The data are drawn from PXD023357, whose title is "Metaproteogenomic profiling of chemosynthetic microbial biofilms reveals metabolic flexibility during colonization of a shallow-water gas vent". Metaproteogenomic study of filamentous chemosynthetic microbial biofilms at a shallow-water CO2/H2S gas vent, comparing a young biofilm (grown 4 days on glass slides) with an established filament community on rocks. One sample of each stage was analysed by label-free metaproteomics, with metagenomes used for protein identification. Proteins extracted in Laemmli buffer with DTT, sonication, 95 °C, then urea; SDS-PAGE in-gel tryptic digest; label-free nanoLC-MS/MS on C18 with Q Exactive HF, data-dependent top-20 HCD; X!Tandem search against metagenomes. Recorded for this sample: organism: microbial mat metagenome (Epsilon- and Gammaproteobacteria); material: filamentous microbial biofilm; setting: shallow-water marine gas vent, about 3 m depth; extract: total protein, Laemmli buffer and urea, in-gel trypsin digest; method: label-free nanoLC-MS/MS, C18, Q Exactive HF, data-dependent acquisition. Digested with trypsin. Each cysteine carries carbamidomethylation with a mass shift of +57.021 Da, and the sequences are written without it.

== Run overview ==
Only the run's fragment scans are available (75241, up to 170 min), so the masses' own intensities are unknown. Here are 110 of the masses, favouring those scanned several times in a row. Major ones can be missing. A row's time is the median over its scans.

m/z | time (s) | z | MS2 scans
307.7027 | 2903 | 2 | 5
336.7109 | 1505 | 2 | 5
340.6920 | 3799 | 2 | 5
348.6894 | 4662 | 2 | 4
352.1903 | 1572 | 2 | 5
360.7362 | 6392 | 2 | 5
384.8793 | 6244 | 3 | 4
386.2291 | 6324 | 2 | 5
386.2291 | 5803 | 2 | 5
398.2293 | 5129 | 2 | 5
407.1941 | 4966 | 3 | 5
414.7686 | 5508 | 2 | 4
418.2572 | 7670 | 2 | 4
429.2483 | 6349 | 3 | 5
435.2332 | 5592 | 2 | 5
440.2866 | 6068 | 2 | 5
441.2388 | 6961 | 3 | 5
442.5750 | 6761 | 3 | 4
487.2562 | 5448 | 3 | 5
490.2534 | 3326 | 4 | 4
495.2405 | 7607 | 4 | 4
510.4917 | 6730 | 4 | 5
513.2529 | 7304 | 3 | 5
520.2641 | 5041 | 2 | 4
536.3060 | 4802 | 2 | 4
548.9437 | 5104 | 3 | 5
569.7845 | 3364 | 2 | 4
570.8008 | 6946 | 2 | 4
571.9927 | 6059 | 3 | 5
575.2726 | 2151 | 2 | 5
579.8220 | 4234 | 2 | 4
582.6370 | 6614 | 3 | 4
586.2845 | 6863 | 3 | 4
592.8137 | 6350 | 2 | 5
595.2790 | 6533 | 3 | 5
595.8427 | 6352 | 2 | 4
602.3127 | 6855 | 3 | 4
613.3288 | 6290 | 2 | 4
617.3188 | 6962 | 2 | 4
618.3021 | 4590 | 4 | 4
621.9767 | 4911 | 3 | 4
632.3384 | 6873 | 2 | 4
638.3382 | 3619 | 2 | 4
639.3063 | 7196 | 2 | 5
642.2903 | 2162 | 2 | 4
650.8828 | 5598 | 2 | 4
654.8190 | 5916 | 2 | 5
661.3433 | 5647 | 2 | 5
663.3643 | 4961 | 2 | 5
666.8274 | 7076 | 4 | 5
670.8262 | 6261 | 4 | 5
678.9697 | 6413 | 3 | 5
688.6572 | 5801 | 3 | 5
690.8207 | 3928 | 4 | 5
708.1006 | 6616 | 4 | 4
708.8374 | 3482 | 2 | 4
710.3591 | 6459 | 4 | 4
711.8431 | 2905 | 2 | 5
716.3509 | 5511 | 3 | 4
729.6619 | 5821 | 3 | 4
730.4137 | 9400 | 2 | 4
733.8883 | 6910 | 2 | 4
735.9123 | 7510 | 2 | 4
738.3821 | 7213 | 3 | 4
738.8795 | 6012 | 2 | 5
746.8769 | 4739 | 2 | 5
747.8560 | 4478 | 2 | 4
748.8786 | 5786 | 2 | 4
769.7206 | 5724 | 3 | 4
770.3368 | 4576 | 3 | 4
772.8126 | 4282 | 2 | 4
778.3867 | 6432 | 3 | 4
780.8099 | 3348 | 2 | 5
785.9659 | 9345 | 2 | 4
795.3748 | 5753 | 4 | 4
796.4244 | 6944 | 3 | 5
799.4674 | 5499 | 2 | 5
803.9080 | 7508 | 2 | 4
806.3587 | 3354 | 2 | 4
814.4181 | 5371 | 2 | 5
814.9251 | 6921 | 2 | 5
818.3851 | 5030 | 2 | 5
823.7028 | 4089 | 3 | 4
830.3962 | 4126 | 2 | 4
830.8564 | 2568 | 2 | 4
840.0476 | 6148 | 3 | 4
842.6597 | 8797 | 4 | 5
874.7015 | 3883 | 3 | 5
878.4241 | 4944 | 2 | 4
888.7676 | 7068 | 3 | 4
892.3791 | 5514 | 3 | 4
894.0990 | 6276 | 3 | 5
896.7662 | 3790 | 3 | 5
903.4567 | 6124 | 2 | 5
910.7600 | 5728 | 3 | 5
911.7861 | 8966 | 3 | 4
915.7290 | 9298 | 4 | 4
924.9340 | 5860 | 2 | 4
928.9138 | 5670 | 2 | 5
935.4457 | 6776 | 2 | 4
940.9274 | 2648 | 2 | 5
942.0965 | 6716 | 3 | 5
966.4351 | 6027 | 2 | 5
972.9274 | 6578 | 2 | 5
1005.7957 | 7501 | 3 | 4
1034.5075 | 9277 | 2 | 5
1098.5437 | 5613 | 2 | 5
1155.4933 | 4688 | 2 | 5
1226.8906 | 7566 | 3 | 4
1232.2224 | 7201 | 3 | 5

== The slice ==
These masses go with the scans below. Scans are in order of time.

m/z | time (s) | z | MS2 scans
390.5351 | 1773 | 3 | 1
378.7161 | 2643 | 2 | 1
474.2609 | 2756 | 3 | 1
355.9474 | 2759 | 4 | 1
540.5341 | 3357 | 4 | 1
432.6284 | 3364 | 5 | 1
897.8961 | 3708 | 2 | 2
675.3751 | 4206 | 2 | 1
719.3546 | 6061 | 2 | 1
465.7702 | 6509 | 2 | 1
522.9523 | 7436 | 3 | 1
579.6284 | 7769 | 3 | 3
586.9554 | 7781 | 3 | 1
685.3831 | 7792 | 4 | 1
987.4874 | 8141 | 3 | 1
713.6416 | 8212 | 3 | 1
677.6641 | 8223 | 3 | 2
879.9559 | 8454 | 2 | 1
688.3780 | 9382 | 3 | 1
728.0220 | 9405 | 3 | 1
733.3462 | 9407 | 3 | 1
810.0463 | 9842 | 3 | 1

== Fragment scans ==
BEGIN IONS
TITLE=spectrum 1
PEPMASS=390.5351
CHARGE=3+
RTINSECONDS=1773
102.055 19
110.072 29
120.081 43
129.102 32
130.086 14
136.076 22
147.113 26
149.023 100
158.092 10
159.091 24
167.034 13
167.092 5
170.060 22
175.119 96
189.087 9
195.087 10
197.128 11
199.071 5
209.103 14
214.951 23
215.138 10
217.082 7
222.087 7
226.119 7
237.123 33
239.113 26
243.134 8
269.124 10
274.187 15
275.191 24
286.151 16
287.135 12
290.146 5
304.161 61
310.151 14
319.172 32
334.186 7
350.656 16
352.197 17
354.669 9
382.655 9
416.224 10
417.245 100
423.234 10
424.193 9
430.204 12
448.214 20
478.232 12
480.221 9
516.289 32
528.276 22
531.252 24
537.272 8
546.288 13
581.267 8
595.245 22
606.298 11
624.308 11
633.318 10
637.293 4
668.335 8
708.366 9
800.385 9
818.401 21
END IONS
Interpreted peaks: Imm-E 102.055, Imm-H 110.072, y(1)-17 158.092, y(1) 175.119, b(2)-18 197.128, b(2) 215.138, y(2)-18 286.151, y(2)-17 287.135, y(2) 304.161, int(THA) 310.151, b(3)-18 334.186, b(3) 352.197, y(3) 417.245, b(4) 423.234, int(THAN) 424.193, y(8)^2 478.232, y(4)-18 528.276, b(5) 537.272, y(4) 546.288, b(6)-18 606.298, b(6) 624.308, y(5) 633.318, y(7)-18 800.385, y(7) 818.401
Possible peptides: {"LTHANSEIER": 0.99}

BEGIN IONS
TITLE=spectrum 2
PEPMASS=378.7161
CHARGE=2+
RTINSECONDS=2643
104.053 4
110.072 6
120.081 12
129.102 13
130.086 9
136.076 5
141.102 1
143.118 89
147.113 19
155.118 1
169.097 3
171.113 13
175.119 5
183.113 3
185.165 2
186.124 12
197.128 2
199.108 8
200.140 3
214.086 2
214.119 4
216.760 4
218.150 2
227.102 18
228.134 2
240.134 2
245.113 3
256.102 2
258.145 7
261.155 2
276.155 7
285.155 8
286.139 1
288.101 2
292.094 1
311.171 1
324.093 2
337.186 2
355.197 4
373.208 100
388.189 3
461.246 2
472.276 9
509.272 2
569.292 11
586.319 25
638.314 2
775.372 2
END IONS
Interpreted peaks: y(1)-18 129.102, y(1)-17 130.086, a(2) 143.118, y(1) 147.113, b(2) 171.113, int(NV-28) 186.124, int(VP) 197.128, int(PE-28) 199.108, int(LN-28) 200.140, int(NV) 214.119, int(PE) 227.102, int(LN) 228.134, y(2)-18 258.145, y(2) 276.155, b(3) 285.155, int(NVP) 311.171, y(3)-18 355.197, y(3) 373.208, y(4) 472.276, y(5)-17 569.292, y(5) 586.319
Possible peptides: {"GLNVPEK": 0.80}

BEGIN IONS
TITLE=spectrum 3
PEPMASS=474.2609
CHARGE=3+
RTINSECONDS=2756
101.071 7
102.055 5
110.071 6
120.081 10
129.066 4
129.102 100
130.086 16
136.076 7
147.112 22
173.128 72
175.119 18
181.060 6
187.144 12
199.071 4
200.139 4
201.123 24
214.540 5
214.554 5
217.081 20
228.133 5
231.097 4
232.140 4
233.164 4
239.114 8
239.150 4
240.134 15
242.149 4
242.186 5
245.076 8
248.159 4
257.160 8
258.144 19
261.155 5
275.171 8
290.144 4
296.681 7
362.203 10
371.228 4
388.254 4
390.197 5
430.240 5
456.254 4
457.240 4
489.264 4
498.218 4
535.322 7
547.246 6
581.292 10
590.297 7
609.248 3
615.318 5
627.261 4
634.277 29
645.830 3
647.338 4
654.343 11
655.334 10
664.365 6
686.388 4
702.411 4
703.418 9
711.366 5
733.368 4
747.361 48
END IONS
Interpreted peaks: Imm-Q 101.071, Imm-E 102.055, Imm-F 120.081, y(1)-18 129.102, y(1)-17 130.086, y(1) 147.112, b(2) 242.186, y(2)-18 257.160, y(2)-17 258.144, y(2) 275.171, b(3) 371.228, y(3) 388.254, y(4) 535.322, y(9)-18^2 581.292, y(9)^2 590.297, y(10)-17^2 645.830, y(5)-17 647.338, y(10)^2 654.343, y(5) 664.365
Possible peptides: {"LKEEEKEFLQK": 0.99}

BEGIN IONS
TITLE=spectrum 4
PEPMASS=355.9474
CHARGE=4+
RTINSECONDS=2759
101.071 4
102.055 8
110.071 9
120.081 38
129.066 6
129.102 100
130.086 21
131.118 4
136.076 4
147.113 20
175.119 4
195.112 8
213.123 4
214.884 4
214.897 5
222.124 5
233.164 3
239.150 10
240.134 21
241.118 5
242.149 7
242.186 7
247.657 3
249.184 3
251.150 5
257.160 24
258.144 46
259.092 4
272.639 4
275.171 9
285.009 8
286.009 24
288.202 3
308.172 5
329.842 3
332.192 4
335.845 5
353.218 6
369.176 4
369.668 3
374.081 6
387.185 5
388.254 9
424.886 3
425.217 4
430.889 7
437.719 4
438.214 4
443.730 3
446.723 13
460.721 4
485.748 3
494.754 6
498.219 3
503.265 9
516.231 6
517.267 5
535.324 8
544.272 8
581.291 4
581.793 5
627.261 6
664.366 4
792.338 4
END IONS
The same neutral mass as scan 3, in a different charge state and at about the same time. Recurring here: that scan's b(2), y(1), y(2), y(3), y(4) and y(5).
Interpreted peaks: Imm-Q 101.071, Imm-E 102.055, Imm-F 120.081, y(1)-18 129.102, y(1)-17 130.086, y(1) 147.113, b(2) 242.186, y(2)-18 257.160, y(2)-17 258.144, y(2) 275.171, b(3)-18 353.218, int(KEE-18) 369.176, int(KEE) 387.185, y(3) 388.254, b(7)^2 443.730, int(KEEE) 516.231, b(8)^2 517.267, y(4) 535.324, y(9)-18^2 581.291, y(9)-18^2 13C 581.793, y(5) 664.366
Possible peptides: {"LKEEEKEFLQK": 0.99}

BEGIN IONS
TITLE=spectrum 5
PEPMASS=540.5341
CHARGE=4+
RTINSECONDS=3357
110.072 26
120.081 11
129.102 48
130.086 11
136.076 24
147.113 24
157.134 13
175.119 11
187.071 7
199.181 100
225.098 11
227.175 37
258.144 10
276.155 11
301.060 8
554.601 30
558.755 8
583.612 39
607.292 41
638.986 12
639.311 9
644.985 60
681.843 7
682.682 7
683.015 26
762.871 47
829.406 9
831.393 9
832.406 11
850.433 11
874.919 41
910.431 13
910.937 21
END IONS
Interpreted peaks: Imm-H 110.072, y(1)-18 129.102, y(1)-17 130.086, Imm-Y 136.076, y(1) 147.113, a(2) 199.181, int(SH) 225.098, b(2) 227.175, y(2)-18 258.144, y(2) 276.155, y(13)^3 554.601, y(14)^3 583.612, y(15)^3 607.292, y(16)^3 644.985, y(17)^3 682.682, y(12)^2 762.871, y(13)^2 831.393, y(7) 850.433, y(14)^2 874.919, y(15)^2 910.431, y(15)^2 13C 910.937
Possible peptides: {"IILASHYERPEPGKYEEK": 0.99}

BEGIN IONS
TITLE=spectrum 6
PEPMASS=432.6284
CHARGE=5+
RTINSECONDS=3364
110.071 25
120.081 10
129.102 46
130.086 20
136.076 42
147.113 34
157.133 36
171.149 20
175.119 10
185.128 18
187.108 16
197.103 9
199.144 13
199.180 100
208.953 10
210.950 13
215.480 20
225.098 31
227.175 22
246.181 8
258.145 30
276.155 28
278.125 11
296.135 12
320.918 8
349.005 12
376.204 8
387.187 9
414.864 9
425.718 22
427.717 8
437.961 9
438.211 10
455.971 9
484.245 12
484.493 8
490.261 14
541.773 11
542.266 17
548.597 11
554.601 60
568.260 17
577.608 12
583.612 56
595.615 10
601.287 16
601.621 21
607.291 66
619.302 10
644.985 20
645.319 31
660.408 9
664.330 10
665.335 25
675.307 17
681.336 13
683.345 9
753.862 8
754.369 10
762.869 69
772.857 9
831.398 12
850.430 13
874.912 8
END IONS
Same neutral mass as scan 5, at another charge and at about the same time. The peaks in common include that scan's y(7), y(12)^2, y(13)^2, y(13)^3, y(14)^2, y(14)^3, y(15)^3 and y(16)^3.
Interpreted peaks: Imm-H 110.071, y(1)-18 129.102, y(1)-17 130.086, Imm-Y 136.076, y(1) 147.113, int(LA-28) 157.133, int(LA) 185.128, int(SH-28) 197.103, a(2) 199.180, int(SH) 225.098, b(2) 227.175, y(2)-18 258.145, y(2) 276.155, int(ASH-18) 278.125, int(ASH) 296.135, y(3)-18 387.187, y(7)^2 425.718, y(13)^3 554.601, y(4) 568.260, y(14)^3 583.612, y(15)^3 607.291, y(16)^3 644.985, y(16)^3 13C 645.319, y(11)^2 681.336, y(12)-18^2 753.862, y(12)-18^2 13C 754.369, y(12)^2 762.869, y(13)^2 831.398, y(7) 850.430, y(14)^2 874.912
Possible peptides: {"IILASHYERPEPGKYEEK": 0.99}

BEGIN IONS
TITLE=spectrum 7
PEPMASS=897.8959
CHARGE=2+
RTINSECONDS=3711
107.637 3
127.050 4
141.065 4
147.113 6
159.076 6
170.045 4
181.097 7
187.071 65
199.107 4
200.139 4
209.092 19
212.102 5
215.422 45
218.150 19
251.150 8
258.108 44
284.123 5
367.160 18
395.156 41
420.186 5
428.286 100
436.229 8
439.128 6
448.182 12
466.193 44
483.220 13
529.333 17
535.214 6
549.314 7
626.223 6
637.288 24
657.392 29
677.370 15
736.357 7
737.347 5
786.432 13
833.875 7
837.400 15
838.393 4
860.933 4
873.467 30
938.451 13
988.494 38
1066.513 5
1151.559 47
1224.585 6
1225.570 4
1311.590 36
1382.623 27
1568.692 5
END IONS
Interpreted peaks: y(1) 147.113, int(GE-28) 159.076, int(GE) 187.071, a(2) 199.107, y(2)-18 200.139, b(2)-18 209.092, y(2) 218.150, int(GEA) 258.108, b(3) 284.123, b(4)-18 395.156, y(4) 428.286, int(CYD) 439.128, b(5)-18 466.193, y(5) 529.333, b(6)-18 626.223, y(7) 657.392, y(8) 786.432, y(9) 873.467, y(10) 988.494, y(11) 1151.559, y(12) 1311.590, y(13) 1382.623, y(15) 1568.692
Possible peptides: {"EPGEACYDSEGATPLAK": 0.99}

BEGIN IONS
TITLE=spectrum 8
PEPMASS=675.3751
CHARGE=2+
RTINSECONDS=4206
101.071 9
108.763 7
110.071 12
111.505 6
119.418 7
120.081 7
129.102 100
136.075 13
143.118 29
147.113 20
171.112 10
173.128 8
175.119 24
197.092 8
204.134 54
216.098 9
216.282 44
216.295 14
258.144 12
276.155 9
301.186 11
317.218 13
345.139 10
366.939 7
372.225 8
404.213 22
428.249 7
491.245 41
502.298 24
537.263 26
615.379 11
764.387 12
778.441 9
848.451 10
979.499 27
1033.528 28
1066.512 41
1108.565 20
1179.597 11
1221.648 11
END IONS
Interpreted peaks: Imm-Q 101.071, y(1)-18 129.102, Imm-Y 136.075, y(1) 147.113, y(2) 204.134, y(3) 317.218, y(4)-17 428.249, y(5) 502.298, y(6) 615.379, y(7) 778.441, b(7) 848.451, b(9) 1033.528, y(10) 1108.565, y(11) 1221.648
Possible peptides: {"KLENSYLGQIGK": 0.99}

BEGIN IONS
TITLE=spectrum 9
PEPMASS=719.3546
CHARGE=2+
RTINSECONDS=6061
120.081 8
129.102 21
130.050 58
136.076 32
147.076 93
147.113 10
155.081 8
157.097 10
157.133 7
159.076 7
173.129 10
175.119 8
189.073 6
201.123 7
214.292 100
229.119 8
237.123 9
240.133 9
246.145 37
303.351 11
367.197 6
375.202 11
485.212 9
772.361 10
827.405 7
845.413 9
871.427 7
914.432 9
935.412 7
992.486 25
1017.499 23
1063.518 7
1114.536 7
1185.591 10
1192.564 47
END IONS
Interpreted peaks: none made
Possible peptides: no peptide assigned

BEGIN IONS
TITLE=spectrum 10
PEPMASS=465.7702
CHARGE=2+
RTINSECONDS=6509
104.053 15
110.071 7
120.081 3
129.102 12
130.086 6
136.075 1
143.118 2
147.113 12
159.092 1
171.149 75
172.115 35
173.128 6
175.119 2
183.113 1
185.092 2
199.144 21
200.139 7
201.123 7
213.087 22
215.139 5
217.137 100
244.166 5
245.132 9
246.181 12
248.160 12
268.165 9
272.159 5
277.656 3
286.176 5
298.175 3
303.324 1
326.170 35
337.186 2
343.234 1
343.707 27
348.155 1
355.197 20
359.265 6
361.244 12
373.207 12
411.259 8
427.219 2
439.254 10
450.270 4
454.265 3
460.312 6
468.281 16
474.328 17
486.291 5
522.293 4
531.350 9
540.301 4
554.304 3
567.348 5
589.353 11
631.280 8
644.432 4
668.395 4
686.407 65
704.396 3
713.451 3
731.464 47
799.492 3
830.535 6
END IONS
Interpreted peaks: Imm-M 104.053, y(1)-18 129.102, y(1)-17 130.086, y(1) 147.113, a(2) 217.137, b(2) 245.132, y(2) 248.160, y(5)-18^2 286.176, int(LPD) 326.170, y(3)-18 343.234, y(6)^2 343.707, y(3) 361.244, int(LPDI) 439.254, y(4) 474.328, int(PDILT) 540.301, y(5) 589.353, y(6)-18 668.395, y(6) 686.407, y(7) 799.492
Possible peptides: {"MLPDILTK": 0.99}

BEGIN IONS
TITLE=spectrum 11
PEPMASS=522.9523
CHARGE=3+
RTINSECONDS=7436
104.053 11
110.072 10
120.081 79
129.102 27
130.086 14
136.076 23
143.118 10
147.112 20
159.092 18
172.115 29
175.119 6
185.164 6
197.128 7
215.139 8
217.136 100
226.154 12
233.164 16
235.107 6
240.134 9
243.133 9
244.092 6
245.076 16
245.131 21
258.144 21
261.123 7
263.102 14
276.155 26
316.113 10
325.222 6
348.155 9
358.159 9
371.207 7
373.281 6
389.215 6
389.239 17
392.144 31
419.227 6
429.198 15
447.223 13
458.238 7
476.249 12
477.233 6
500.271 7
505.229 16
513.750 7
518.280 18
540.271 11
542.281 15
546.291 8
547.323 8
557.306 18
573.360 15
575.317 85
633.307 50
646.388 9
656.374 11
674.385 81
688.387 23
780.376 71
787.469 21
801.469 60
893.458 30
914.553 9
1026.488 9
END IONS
Interpreted peaks: Imm-F 120.081, y(1)-18 129.102, y(1)-17 130.086, Imm-Y 136.076, y(1) 147.112, int(EI-28) 215.139, b(2) 226.154, int(FD-28) 235.107, int(EI) 243.133, int(DE) 245.076, y(2)-18 258.144, int(PY) 261.123, int(FD) 263.102, y(2) 276.155, int(PYS) 348.155, int(DEI) 358.159, b(3)-18 371.207, b(3) 389.215, y(3) 389.239, int(FDE) 392.144, int(PYSV) 447.223, b(4)-18 458.238, b(4) 476.249, y(4)-18 500.271, int(LFDE) 505.229, y(4) 518.280, int(PYSVV) 546.291, a(5) 547.323, b(5)-18 557.306, b(5) 575.317, y(5) 633.307, a(6) 646.388, b(6)-18 656.374, b(6) 674.385, y(6) 780.376, b(7) 787.469, y(7) 893.458
Possible peptides: {"KPYSVVLFDEIEK": 0.99}

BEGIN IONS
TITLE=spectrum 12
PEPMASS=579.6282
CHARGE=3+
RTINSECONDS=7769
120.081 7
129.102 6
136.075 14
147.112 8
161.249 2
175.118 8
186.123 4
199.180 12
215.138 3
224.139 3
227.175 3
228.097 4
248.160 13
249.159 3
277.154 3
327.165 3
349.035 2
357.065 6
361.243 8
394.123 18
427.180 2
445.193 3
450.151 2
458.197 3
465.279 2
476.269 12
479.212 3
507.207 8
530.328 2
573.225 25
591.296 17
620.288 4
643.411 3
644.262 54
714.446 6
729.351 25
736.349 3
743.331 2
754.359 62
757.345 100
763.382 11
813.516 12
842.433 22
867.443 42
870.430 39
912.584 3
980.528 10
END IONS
Interpreted peaks: y(1)-18 129.102, Imm-Y 136.075, y(1) 147.112, int(LI-28) 199.180, int(LT) 215.138, int(LI) 227.175, y(2) 248.160, int(IY-28) 249.159, int(IY) 277.154, y(3) 361.243, int(YDD) 394.123, int(DDLT) 445.193, b(4) 458.197, y(4) 476.269, int(IYDD) 507.207, b(5) 573.225, y(5) 591.296, b(6) 644.262, a(7) 729.351, y(6)-18 736.349, y(6) 754.359, b(7) 757.345, a(8) 842.433, y(7) 867.443, b(8) 870.430, y(8) 980.528
Possible peptides: {"DRGEDALIIYDDLTK": 0.99}

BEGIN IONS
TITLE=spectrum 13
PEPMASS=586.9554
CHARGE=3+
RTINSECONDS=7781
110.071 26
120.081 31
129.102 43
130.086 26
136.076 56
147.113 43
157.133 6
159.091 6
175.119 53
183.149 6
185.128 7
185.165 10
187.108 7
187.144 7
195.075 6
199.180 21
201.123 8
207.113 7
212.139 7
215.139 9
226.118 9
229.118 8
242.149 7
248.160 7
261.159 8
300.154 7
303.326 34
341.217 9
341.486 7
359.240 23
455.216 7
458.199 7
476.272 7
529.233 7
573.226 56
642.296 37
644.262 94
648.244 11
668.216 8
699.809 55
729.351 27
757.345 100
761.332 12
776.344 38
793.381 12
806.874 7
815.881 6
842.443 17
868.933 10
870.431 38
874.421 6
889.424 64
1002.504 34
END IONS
Compared with scan 12, this peptide measures about 21.98 Da heavier. Recurring here: scan 12's b(4), b(5), b(6), b(7), b(8), y(1), y(2) and y(4). Shifted by that mass: that scan's y(6) to 776.344, y(7) to 889.424, y(8) to 1002.504.
Interpreted peaks: y(1)-18 129.102, y(1)-17 130.086, Imm-Y 136.076, y(1) 147.113, int(AL-28) 157.133, int(AL) 185.128, int(LT-28) 187.144, int(DL-28) 201.123, int(LT) 215.139, int(DL) 229.118, y(2) 248.160, int(DAL) 300.154, b(4) 458.199, y(4) 476.272, b(5) 573.226, b(11)^2 642.296, b(6) 644.262, b(12)^2 699.809, a(7) 729.351, b(7) 757.345, y(6) 776.344, b(14)^2 806.874, b(8) 870.431, y(7) 889.424, y(8) 1002.504
Possible peptides: {"DRGEDALIIYDDLTK, carrying a sodium ion in place of a proton (+21.982 Da) at an undetermined site": 0.90}

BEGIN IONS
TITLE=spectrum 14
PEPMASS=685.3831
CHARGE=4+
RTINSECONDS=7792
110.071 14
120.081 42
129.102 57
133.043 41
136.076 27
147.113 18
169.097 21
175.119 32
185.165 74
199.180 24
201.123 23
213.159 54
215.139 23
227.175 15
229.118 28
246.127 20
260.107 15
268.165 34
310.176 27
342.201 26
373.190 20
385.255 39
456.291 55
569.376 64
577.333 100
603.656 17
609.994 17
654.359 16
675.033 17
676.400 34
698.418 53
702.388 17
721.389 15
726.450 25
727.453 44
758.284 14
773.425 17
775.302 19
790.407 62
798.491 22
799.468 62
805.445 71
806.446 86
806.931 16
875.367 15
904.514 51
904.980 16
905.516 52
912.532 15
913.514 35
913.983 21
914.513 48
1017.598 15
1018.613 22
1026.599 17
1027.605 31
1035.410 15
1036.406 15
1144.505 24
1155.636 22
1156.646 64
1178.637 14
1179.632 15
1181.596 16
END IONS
Interpreted peaks: none made
Possible peptides: unassigned
Some peaks fit a peptide that may have been co-isolated: GCNQSEVVCLVEVPAVYK [z=3] - y(1) 147.113, y(2) 310.176, y(5) 577.333, y(6) 676.400, b(7) 775.302, y(7) 805.445, y(8) 904.514, y(9) 1017.598

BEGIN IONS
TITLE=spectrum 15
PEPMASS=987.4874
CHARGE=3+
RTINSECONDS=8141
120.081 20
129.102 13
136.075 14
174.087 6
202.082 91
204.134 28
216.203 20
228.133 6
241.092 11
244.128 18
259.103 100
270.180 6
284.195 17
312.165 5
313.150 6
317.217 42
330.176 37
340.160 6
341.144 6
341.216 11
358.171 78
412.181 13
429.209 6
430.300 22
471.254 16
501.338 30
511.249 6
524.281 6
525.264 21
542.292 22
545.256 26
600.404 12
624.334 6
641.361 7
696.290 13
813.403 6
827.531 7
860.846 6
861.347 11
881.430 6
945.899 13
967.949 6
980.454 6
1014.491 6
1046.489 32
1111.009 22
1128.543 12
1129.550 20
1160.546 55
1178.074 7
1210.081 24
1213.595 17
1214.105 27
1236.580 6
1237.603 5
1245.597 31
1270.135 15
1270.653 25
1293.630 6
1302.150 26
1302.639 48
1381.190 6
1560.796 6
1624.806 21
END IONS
Interpreted peaks: y(1)-18 129.102, Imm-Y 136.075, a(2) 174.087, b(2) 202.082, y(2) 204.134, int(GGI) 228.133, b(3)-18 241.092, int(SGV) 244.128, b(3) 259.103, int(GVI) 270.180, int(VIA) 284.195, y(3) 317.217, a(4) 330.176, b(4)-18 340.160, b(4)-17 341.144, int(GVIA) 341.216, b(4) 358.171, y(4) 430.300, b(5) 471.254, y(5) 501.338, b(6)-18 524.281, b(6)-17 525.264, b(6) 542.292, y(6) 600.404, b(7)-17 624.334, b(7) 641.361, y(9) 827.531, y(16)^2 881.430, y(20)-64^2 1014.491, y(20)^2 1046.489, y(21)^2 1111.009, y(22)-64^2 1128.543, y(22)^2 1160.546, y(23)-64^2 1178.074, y(23)^2 1210.081, y(24)-64^2 1213.595, y(24)-64^2 13C 1214.105, y(24)^2 1245.597, y(25)-64^2 1270.135, y(25)-17^2 1293.630, y(25)^2 1302.150, y(15)-64 1560.796, y(15) 1624.806
Possible peptides: {"NSGVIAVVEGTGDHPCEYM[+15.9949]TGGIVAILGK": 0.99}

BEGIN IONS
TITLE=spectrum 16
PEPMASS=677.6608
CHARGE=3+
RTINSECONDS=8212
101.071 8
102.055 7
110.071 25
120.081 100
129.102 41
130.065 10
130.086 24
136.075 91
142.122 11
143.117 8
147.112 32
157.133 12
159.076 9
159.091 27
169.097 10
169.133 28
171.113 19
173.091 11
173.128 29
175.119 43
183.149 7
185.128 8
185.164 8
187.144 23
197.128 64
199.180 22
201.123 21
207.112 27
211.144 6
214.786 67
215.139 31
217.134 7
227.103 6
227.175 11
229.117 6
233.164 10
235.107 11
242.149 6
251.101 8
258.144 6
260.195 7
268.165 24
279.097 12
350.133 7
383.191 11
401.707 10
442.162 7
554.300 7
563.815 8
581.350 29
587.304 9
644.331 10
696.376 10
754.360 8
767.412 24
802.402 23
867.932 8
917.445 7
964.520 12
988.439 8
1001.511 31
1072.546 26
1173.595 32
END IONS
Interpreted peaks: none made
Possible peptides: none found

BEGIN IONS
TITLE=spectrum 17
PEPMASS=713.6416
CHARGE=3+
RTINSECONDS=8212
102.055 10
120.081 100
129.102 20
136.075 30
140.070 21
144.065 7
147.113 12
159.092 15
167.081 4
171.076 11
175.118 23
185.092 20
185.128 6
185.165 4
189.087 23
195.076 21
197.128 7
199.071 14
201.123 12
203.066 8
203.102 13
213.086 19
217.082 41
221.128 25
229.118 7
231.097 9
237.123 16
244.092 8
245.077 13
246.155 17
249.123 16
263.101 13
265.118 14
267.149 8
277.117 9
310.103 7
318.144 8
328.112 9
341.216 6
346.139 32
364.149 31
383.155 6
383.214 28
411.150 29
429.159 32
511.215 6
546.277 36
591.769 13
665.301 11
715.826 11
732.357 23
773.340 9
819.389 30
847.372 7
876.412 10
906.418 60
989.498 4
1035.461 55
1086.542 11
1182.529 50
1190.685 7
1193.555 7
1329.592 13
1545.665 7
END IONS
Interpreted peaks: a(1) 102.055, Imm-F 120.081, Imm-Y 136.075, Imm-W 159.092, y(1) 175.118, int(TD-28) 189.087, int(TD-18) 199.071, a(2) 203.102, b(2)-18 213.086, int(TD) 217.082, int(TF-28) 221.128, b(2) 231.097, y(2) 246.155, int(TF) 249.123, int(FD) 263.101, int(FE) 277.117, b(3)-18 328.112, int(DTF-18) 346.139, int(DTF) 364.149, y(3) 383.214, b(4)-18 429.159, int(FDTF) 511.215, y(4) 546.277, y(9)^2 591.769, y(10)^2 665.301, y(11)^2 715.826, y(5) 732.357, y(12)^2 773.340, y(6) 819.389, y(7) 906.418, y(8) 1035.461, y(9) 1182.529, y(10) 1329.592, y(12) 1545.665
Possible peptides: {"ETDTFDTFFESSWYHAR": 0.99}

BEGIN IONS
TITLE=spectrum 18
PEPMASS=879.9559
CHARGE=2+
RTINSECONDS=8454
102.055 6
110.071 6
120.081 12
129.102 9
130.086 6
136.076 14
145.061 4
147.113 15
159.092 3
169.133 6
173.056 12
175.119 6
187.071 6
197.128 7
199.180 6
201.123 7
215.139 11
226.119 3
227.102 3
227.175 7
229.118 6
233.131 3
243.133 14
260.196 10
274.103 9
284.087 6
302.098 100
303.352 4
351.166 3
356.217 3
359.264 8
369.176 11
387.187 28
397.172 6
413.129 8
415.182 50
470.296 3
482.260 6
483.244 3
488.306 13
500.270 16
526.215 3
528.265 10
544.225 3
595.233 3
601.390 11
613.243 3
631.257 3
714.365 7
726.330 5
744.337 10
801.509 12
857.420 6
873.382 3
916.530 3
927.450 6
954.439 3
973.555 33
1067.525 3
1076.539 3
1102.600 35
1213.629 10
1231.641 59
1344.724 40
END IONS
Interpreted peaks: Imm-E 102.055, y(1)-18 129.102, y(1)-17 130.086, a(2) 145.061, y(1) 147.113, b(2) 173.056, int(GE) 187.071, int(II-28) 199.180, int(SI) 201.123, int(EI-28) 215.139, int(II) 227.175, int(EV) 229.118, int(EI) 243.133, y(2) 260.196, a(3) 274.103, b(3)-18 284.087, b(3) 302.098, int(EII) 356.217, y(3) 359.264, a(4) 387.187, b(4)-18 397.172, b(4) 415.182, y(4)-18 470.296, y(4) 488.306, a(5) 500.270, b(5) 528.265, y(5) 601.390, y(7) 801.509, y(8) 916.530, y(9) 973.555, y(10) 1102.600, y(11)-18 1213.629, y(11) 1231.641, y(12) 1344.724
Possible peptides: {"DGEIIEEGDSIIEVIK": 0.99}

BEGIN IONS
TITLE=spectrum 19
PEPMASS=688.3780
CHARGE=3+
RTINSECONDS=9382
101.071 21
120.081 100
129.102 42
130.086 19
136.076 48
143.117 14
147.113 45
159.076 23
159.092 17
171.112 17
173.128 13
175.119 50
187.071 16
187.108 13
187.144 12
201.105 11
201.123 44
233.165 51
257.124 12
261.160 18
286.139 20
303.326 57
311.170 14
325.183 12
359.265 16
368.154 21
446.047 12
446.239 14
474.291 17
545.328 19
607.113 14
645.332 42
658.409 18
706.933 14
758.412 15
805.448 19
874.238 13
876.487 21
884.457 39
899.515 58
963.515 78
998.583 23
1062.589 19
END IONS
Interpreted peaks: Imm-Q 101.071, Imm-F 120.081, y(1)-18 129.102, y(1)-17 130.086, int(IG-28) 143.117, y(1) 147.113, int(SA) 159.076, int(IG) 171.112, int(AD) 187.071, int(SV) 187.108, a(2) 233.165, int(QGA) 257.124, b(2) 261.160, y(3) 359.265, b(4) 446.239, y(4) 474.291, y(5) 545.328, b(7) 645.332, y(6) 658.409, b(8) 758.412, y(7) 805.448, y(8) 876.487, b(10)-18 884.457, y(9)-64 899.515, y(9) 963.515, y(10)-64 998.583, y(10) 1062.589
Possible peptides: {"FLQGAGAIGSVVSAM[+15.9949]IADLVK": 0.99}

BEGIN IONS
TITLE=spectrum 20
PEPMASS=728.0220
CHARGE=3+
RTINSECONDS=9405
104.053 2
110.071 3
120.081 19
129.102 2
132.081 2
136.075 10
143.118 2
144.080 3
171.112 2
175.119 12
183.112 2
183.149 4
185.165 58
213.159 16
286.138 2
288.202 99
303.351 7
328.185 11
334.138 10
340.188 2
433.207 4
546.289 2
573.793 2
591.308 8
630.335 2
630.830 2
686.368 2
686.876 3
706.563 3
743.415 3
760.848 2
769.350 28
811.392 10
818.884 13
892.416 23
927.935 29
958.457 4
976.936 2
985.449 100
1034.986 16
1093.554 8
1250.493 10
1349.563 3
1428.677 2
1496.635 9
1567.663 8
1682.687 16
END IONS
Interpreted peaks: Imm-M 104.053, Imm-F 120.081, Imm-Y 136.075, y(1) 175.119, a(2) 185.165, b(2) 213.159, int(VDA) 286.138, y(2) 288.202, b(3) 328.185, int(DAF) 334.138, int(VDAF) 433.207, b(5) 546.289, y(5) 591.308, y(13)^2 769.350, y(7) 811.392, y(14)^2 818.884, y(15)^2 892.416, y(16)^2 927.935, y(8) 958.457, y(17)-17^2 976.936, y(17)^2 985.449, y(18)^2 1034.986, b(10) 1093.554, b(13) 1428.677
Possible peptides: {"IVDAFVPLSEMFGYSTDLR + a sodium ion in place of a proton (+21.982 Da) (site open)": 0.90}

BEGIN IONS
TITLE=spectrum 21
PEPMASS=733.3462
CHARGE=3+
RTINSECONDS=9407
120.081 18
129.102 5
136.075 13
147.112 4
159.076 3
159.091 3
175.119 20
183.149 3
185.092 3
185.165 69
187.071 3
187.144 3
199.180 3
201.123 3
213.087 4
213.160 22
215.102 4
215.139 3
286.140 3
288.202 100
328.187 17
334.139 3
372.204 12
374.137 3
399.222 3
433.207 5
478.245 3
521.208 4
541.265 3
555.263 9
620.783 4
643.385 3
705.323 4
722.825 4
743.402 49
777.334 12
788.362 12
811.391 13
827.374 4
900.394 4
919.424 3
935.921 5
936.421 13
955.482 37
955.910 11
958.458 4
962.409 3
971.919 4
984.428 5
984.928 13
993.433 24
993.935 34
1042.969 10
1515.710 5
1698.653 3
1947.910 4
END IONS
Against scan 20, this peptide measures about 15.97 Da heavier. The peaks in common include scan 20's b(2), b(3), y(1), y(2), y(7) and y(8). Shifted by that mass, divided by the ion's charge: scan 20's y(13)^2 to 777.334, y(15)^2 to 900.394, y(16)^2 to 935.921, y(17)^2 to 993.433, y(18)^2 to 1042.969.
Interpreted peaks: Imm-F 120.081, Imm-Y 136.075, int(DA-28) 159.076, y(1) 175.119, a(2) 185.165, int(DA) 187.071, int(LS) 201.123, b(2) 213.160, int(VD) 215.102, int(VDA) 286.140, y(2) 288.202, b(3) 328.187, int(DAF) 334.139, b(4) 399.222, int(VDAF) 433.207, y(13)^2 777.334, y(7) 811.391, y(15)^2 900.394, y(16)^2 935.921, y(8) 958.458, y(17)-18^2 984.428, y(17)-17^2 984.928, y(17)^2 993.433, y(17)^2 13C 993.935, y(18)^2 1042.969
Possible peptides: {"IVDAFVPLSEMFGYSTDLR, carrying a potassium ion in place of a proton (+37.956 Da) at an undetermined site": 0.90}

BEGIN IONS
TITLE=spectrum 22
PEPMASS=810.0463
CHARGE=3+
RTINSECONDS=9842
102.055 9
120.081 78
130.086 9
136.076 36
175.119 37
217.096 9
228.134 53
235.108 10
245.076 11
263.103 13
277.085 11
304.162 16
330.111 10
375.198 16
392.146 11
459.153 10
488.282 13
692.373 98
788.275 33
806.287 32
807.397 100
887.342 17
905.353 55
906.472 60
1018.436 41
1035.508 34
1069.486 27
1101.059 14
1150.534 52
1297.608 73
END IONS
Interpreted peaks: a(1) 102.055, Imm-F 120.081, y(1) 175.119, int(FD-28) 235.108, int(DE) 245.076, int(FD) 263.103, int(M[+15.9949]E) 277.085, y(2) 304.162, b(3)-18 330.111, y(3) 375.198, int(FDE) 392.146, b(4)-18 459.153, y(4) 488.282, y(6) 692.373, b(7)-18 788.275, b(7) 806.287, y(7) 807.397, b(8)-18 887.342, b(8) 905.353, y(8) 906.472, b(9) 1018.436, y(9) 1035.508, y(10) 1150.534, y(11) 1297.608
Possible peptides: {"EAM[+15.9949]EEEAVLIFDEVDGFLAER": 0.99}

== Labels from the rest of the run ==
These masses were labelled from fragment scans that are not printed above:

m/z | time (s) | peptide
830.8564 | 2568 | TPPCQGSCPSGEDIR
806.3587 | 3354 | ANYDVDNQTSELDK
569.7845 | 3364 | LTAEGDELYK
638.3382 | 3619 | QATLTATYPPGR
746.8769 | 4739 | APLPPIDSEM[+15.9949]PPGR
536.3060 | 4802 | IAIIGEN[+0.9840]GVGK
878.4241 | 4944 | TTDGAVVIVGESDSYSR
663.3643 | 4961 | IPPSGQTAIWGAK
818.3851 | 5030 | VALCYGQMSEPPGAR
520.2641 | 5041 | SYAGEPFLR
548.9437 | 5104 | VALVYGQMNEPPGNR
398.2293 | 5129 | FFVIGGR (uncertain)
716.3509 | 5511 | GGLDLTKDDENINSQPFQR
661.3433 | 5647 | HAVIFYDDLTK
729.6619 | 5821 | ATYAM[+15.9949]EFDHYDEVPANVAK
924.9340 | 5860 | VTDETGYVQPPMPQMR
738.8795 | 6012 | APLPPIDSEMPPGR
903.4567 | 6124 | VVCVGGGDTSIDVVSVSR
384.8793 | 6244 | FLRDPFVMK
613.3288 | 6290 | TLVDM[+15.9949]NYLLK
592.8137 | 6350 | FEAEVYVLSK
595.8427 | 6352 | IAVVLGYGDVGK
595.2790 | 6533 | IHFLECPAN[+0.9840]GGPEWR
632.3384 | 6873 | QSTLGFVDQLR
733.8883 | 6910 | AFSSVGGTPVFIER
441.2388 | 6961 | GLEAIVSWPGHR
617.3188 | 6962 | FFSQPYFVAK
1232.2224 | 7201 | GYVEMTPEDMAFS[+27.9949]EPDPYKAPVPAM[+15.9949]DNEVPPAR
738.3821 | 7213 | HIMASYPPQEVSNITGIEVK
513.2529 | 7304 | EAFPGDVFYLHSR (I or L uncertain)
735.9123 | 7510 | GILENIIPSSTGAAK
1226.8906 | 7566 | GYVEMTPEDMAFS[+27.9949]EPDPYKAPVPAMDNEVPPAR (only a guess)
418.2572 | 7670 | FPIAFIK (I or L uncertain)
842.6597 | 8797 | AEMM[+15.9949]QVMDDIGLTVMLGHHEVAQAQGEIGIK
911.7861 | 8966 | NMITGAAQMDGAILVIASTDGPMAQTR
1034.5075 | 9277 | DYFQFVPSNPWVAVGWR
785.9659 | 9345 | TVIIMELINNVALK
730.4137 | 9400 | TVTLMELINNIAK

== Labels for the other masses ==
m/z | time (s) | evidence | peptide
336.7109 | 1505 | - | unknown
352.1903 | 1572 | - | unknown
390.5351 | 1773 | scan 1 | LTHANSEIER
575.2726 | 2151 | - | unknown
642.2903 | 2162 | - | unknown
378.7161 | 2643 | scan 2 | GLNVPEK (uncertain)
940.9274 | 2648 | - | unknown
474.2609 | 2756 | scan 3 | LKEEEKEFLQK
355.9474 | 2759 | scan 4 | LKEEEKEFLQK
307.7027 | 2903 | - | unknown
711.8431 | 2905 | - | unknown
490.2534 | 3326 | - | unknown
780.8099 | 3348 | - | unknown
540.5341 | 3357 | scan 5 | IILASHYERPEPGKYEEK
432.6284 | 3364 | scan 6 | IILASHYERPEPGKYEEK
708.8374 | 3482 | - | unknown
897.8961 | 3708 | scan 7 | EPGEACYDSEGATPLAK
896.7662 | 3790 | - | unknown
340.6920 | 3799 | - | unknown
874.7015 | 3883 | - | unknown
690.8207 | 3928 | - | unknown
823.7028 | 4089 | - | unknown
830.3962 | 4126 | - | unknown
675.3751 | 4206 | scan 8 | KLENSYLGQIGK
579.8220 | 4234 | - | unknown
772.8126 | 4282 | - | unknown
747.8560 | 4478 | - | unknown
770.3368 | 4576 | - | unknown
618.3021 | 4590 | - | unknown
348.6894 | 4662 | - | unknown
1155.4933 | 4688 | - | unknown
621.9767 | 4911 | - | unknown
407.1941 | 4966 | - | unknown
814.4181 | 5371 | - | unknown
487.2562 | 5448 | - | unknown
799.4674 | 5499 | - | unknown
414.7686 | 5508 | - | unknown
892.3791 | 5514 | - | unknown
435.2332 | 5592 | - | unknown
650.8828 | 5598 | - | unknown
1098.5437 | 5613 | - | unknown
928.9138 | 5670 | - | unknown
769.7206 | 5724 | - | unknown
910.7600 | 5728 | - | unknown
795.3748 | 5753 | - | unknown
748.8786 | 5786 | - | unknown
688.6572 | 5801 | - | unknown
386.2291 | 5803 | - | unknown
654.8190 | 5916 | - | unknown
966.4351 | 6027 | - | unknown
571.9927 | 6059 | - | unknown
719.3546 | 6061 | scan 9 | unknown
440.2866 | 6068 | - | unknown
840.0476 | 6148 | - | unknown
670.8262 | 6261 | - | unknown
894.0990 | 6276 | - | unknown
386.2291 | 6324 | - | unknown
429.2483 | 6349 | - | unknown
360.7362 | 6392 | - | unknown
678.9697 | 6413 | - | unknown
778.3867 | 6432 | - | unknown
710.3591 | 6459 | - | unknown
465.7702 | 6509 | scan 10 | MLPDILTK
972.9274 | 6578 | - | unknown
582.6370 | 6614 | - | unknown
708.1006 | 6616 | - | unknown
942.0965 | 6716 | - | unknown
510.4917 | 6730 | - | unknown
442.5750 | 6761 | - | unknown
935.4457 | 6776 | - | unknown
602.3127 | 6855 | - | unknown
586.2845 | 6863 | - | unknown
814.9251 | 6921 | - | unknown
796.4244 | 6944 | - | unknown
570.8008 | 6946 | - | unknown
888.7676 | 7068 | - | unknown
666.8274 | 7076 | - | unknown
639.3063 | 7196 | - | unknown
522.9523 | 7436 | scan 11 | KPYSVVLFDEIEK
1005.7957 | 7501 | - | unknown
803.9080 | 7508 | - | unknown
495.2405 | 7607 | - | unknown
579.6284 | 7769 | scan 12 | DRGEDALIIYDDLTK
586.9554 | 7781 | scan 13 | DRGEDALIIYDDLTK and a sodium ion in place of a proton (+21.982 Da), position not fixed by the fragments
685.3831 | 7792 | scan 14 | unknown
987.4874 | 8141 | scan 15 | NSGVIAVVEGTGDHPCEYM[+15.9949]TGGIVAILGK
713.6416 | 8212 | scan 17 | ETDTFDTFFESSWYHAR
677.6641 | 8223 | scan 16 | unknown
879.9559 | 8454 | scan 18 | DGEIIEEGDSIIEVIK
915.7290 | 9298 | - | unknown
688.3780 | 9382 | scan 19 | FLQGAGAIGSVVSAM[+15.9949]IADLVK
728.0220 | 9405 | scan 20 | IVDAFVPLSEMFGYSTDLR, carrying a sodium ion in place of a proton (+21.982 Da) at an undetermined site
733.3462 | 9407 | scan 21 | IVDAFVPLSEMFGYSTDLR with a potassium ion in place of a proton (+37.956 Da) (unlocalised)
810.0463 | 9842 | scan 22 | EAM[+15.9949]EEEAVLIFDEVDGFLAER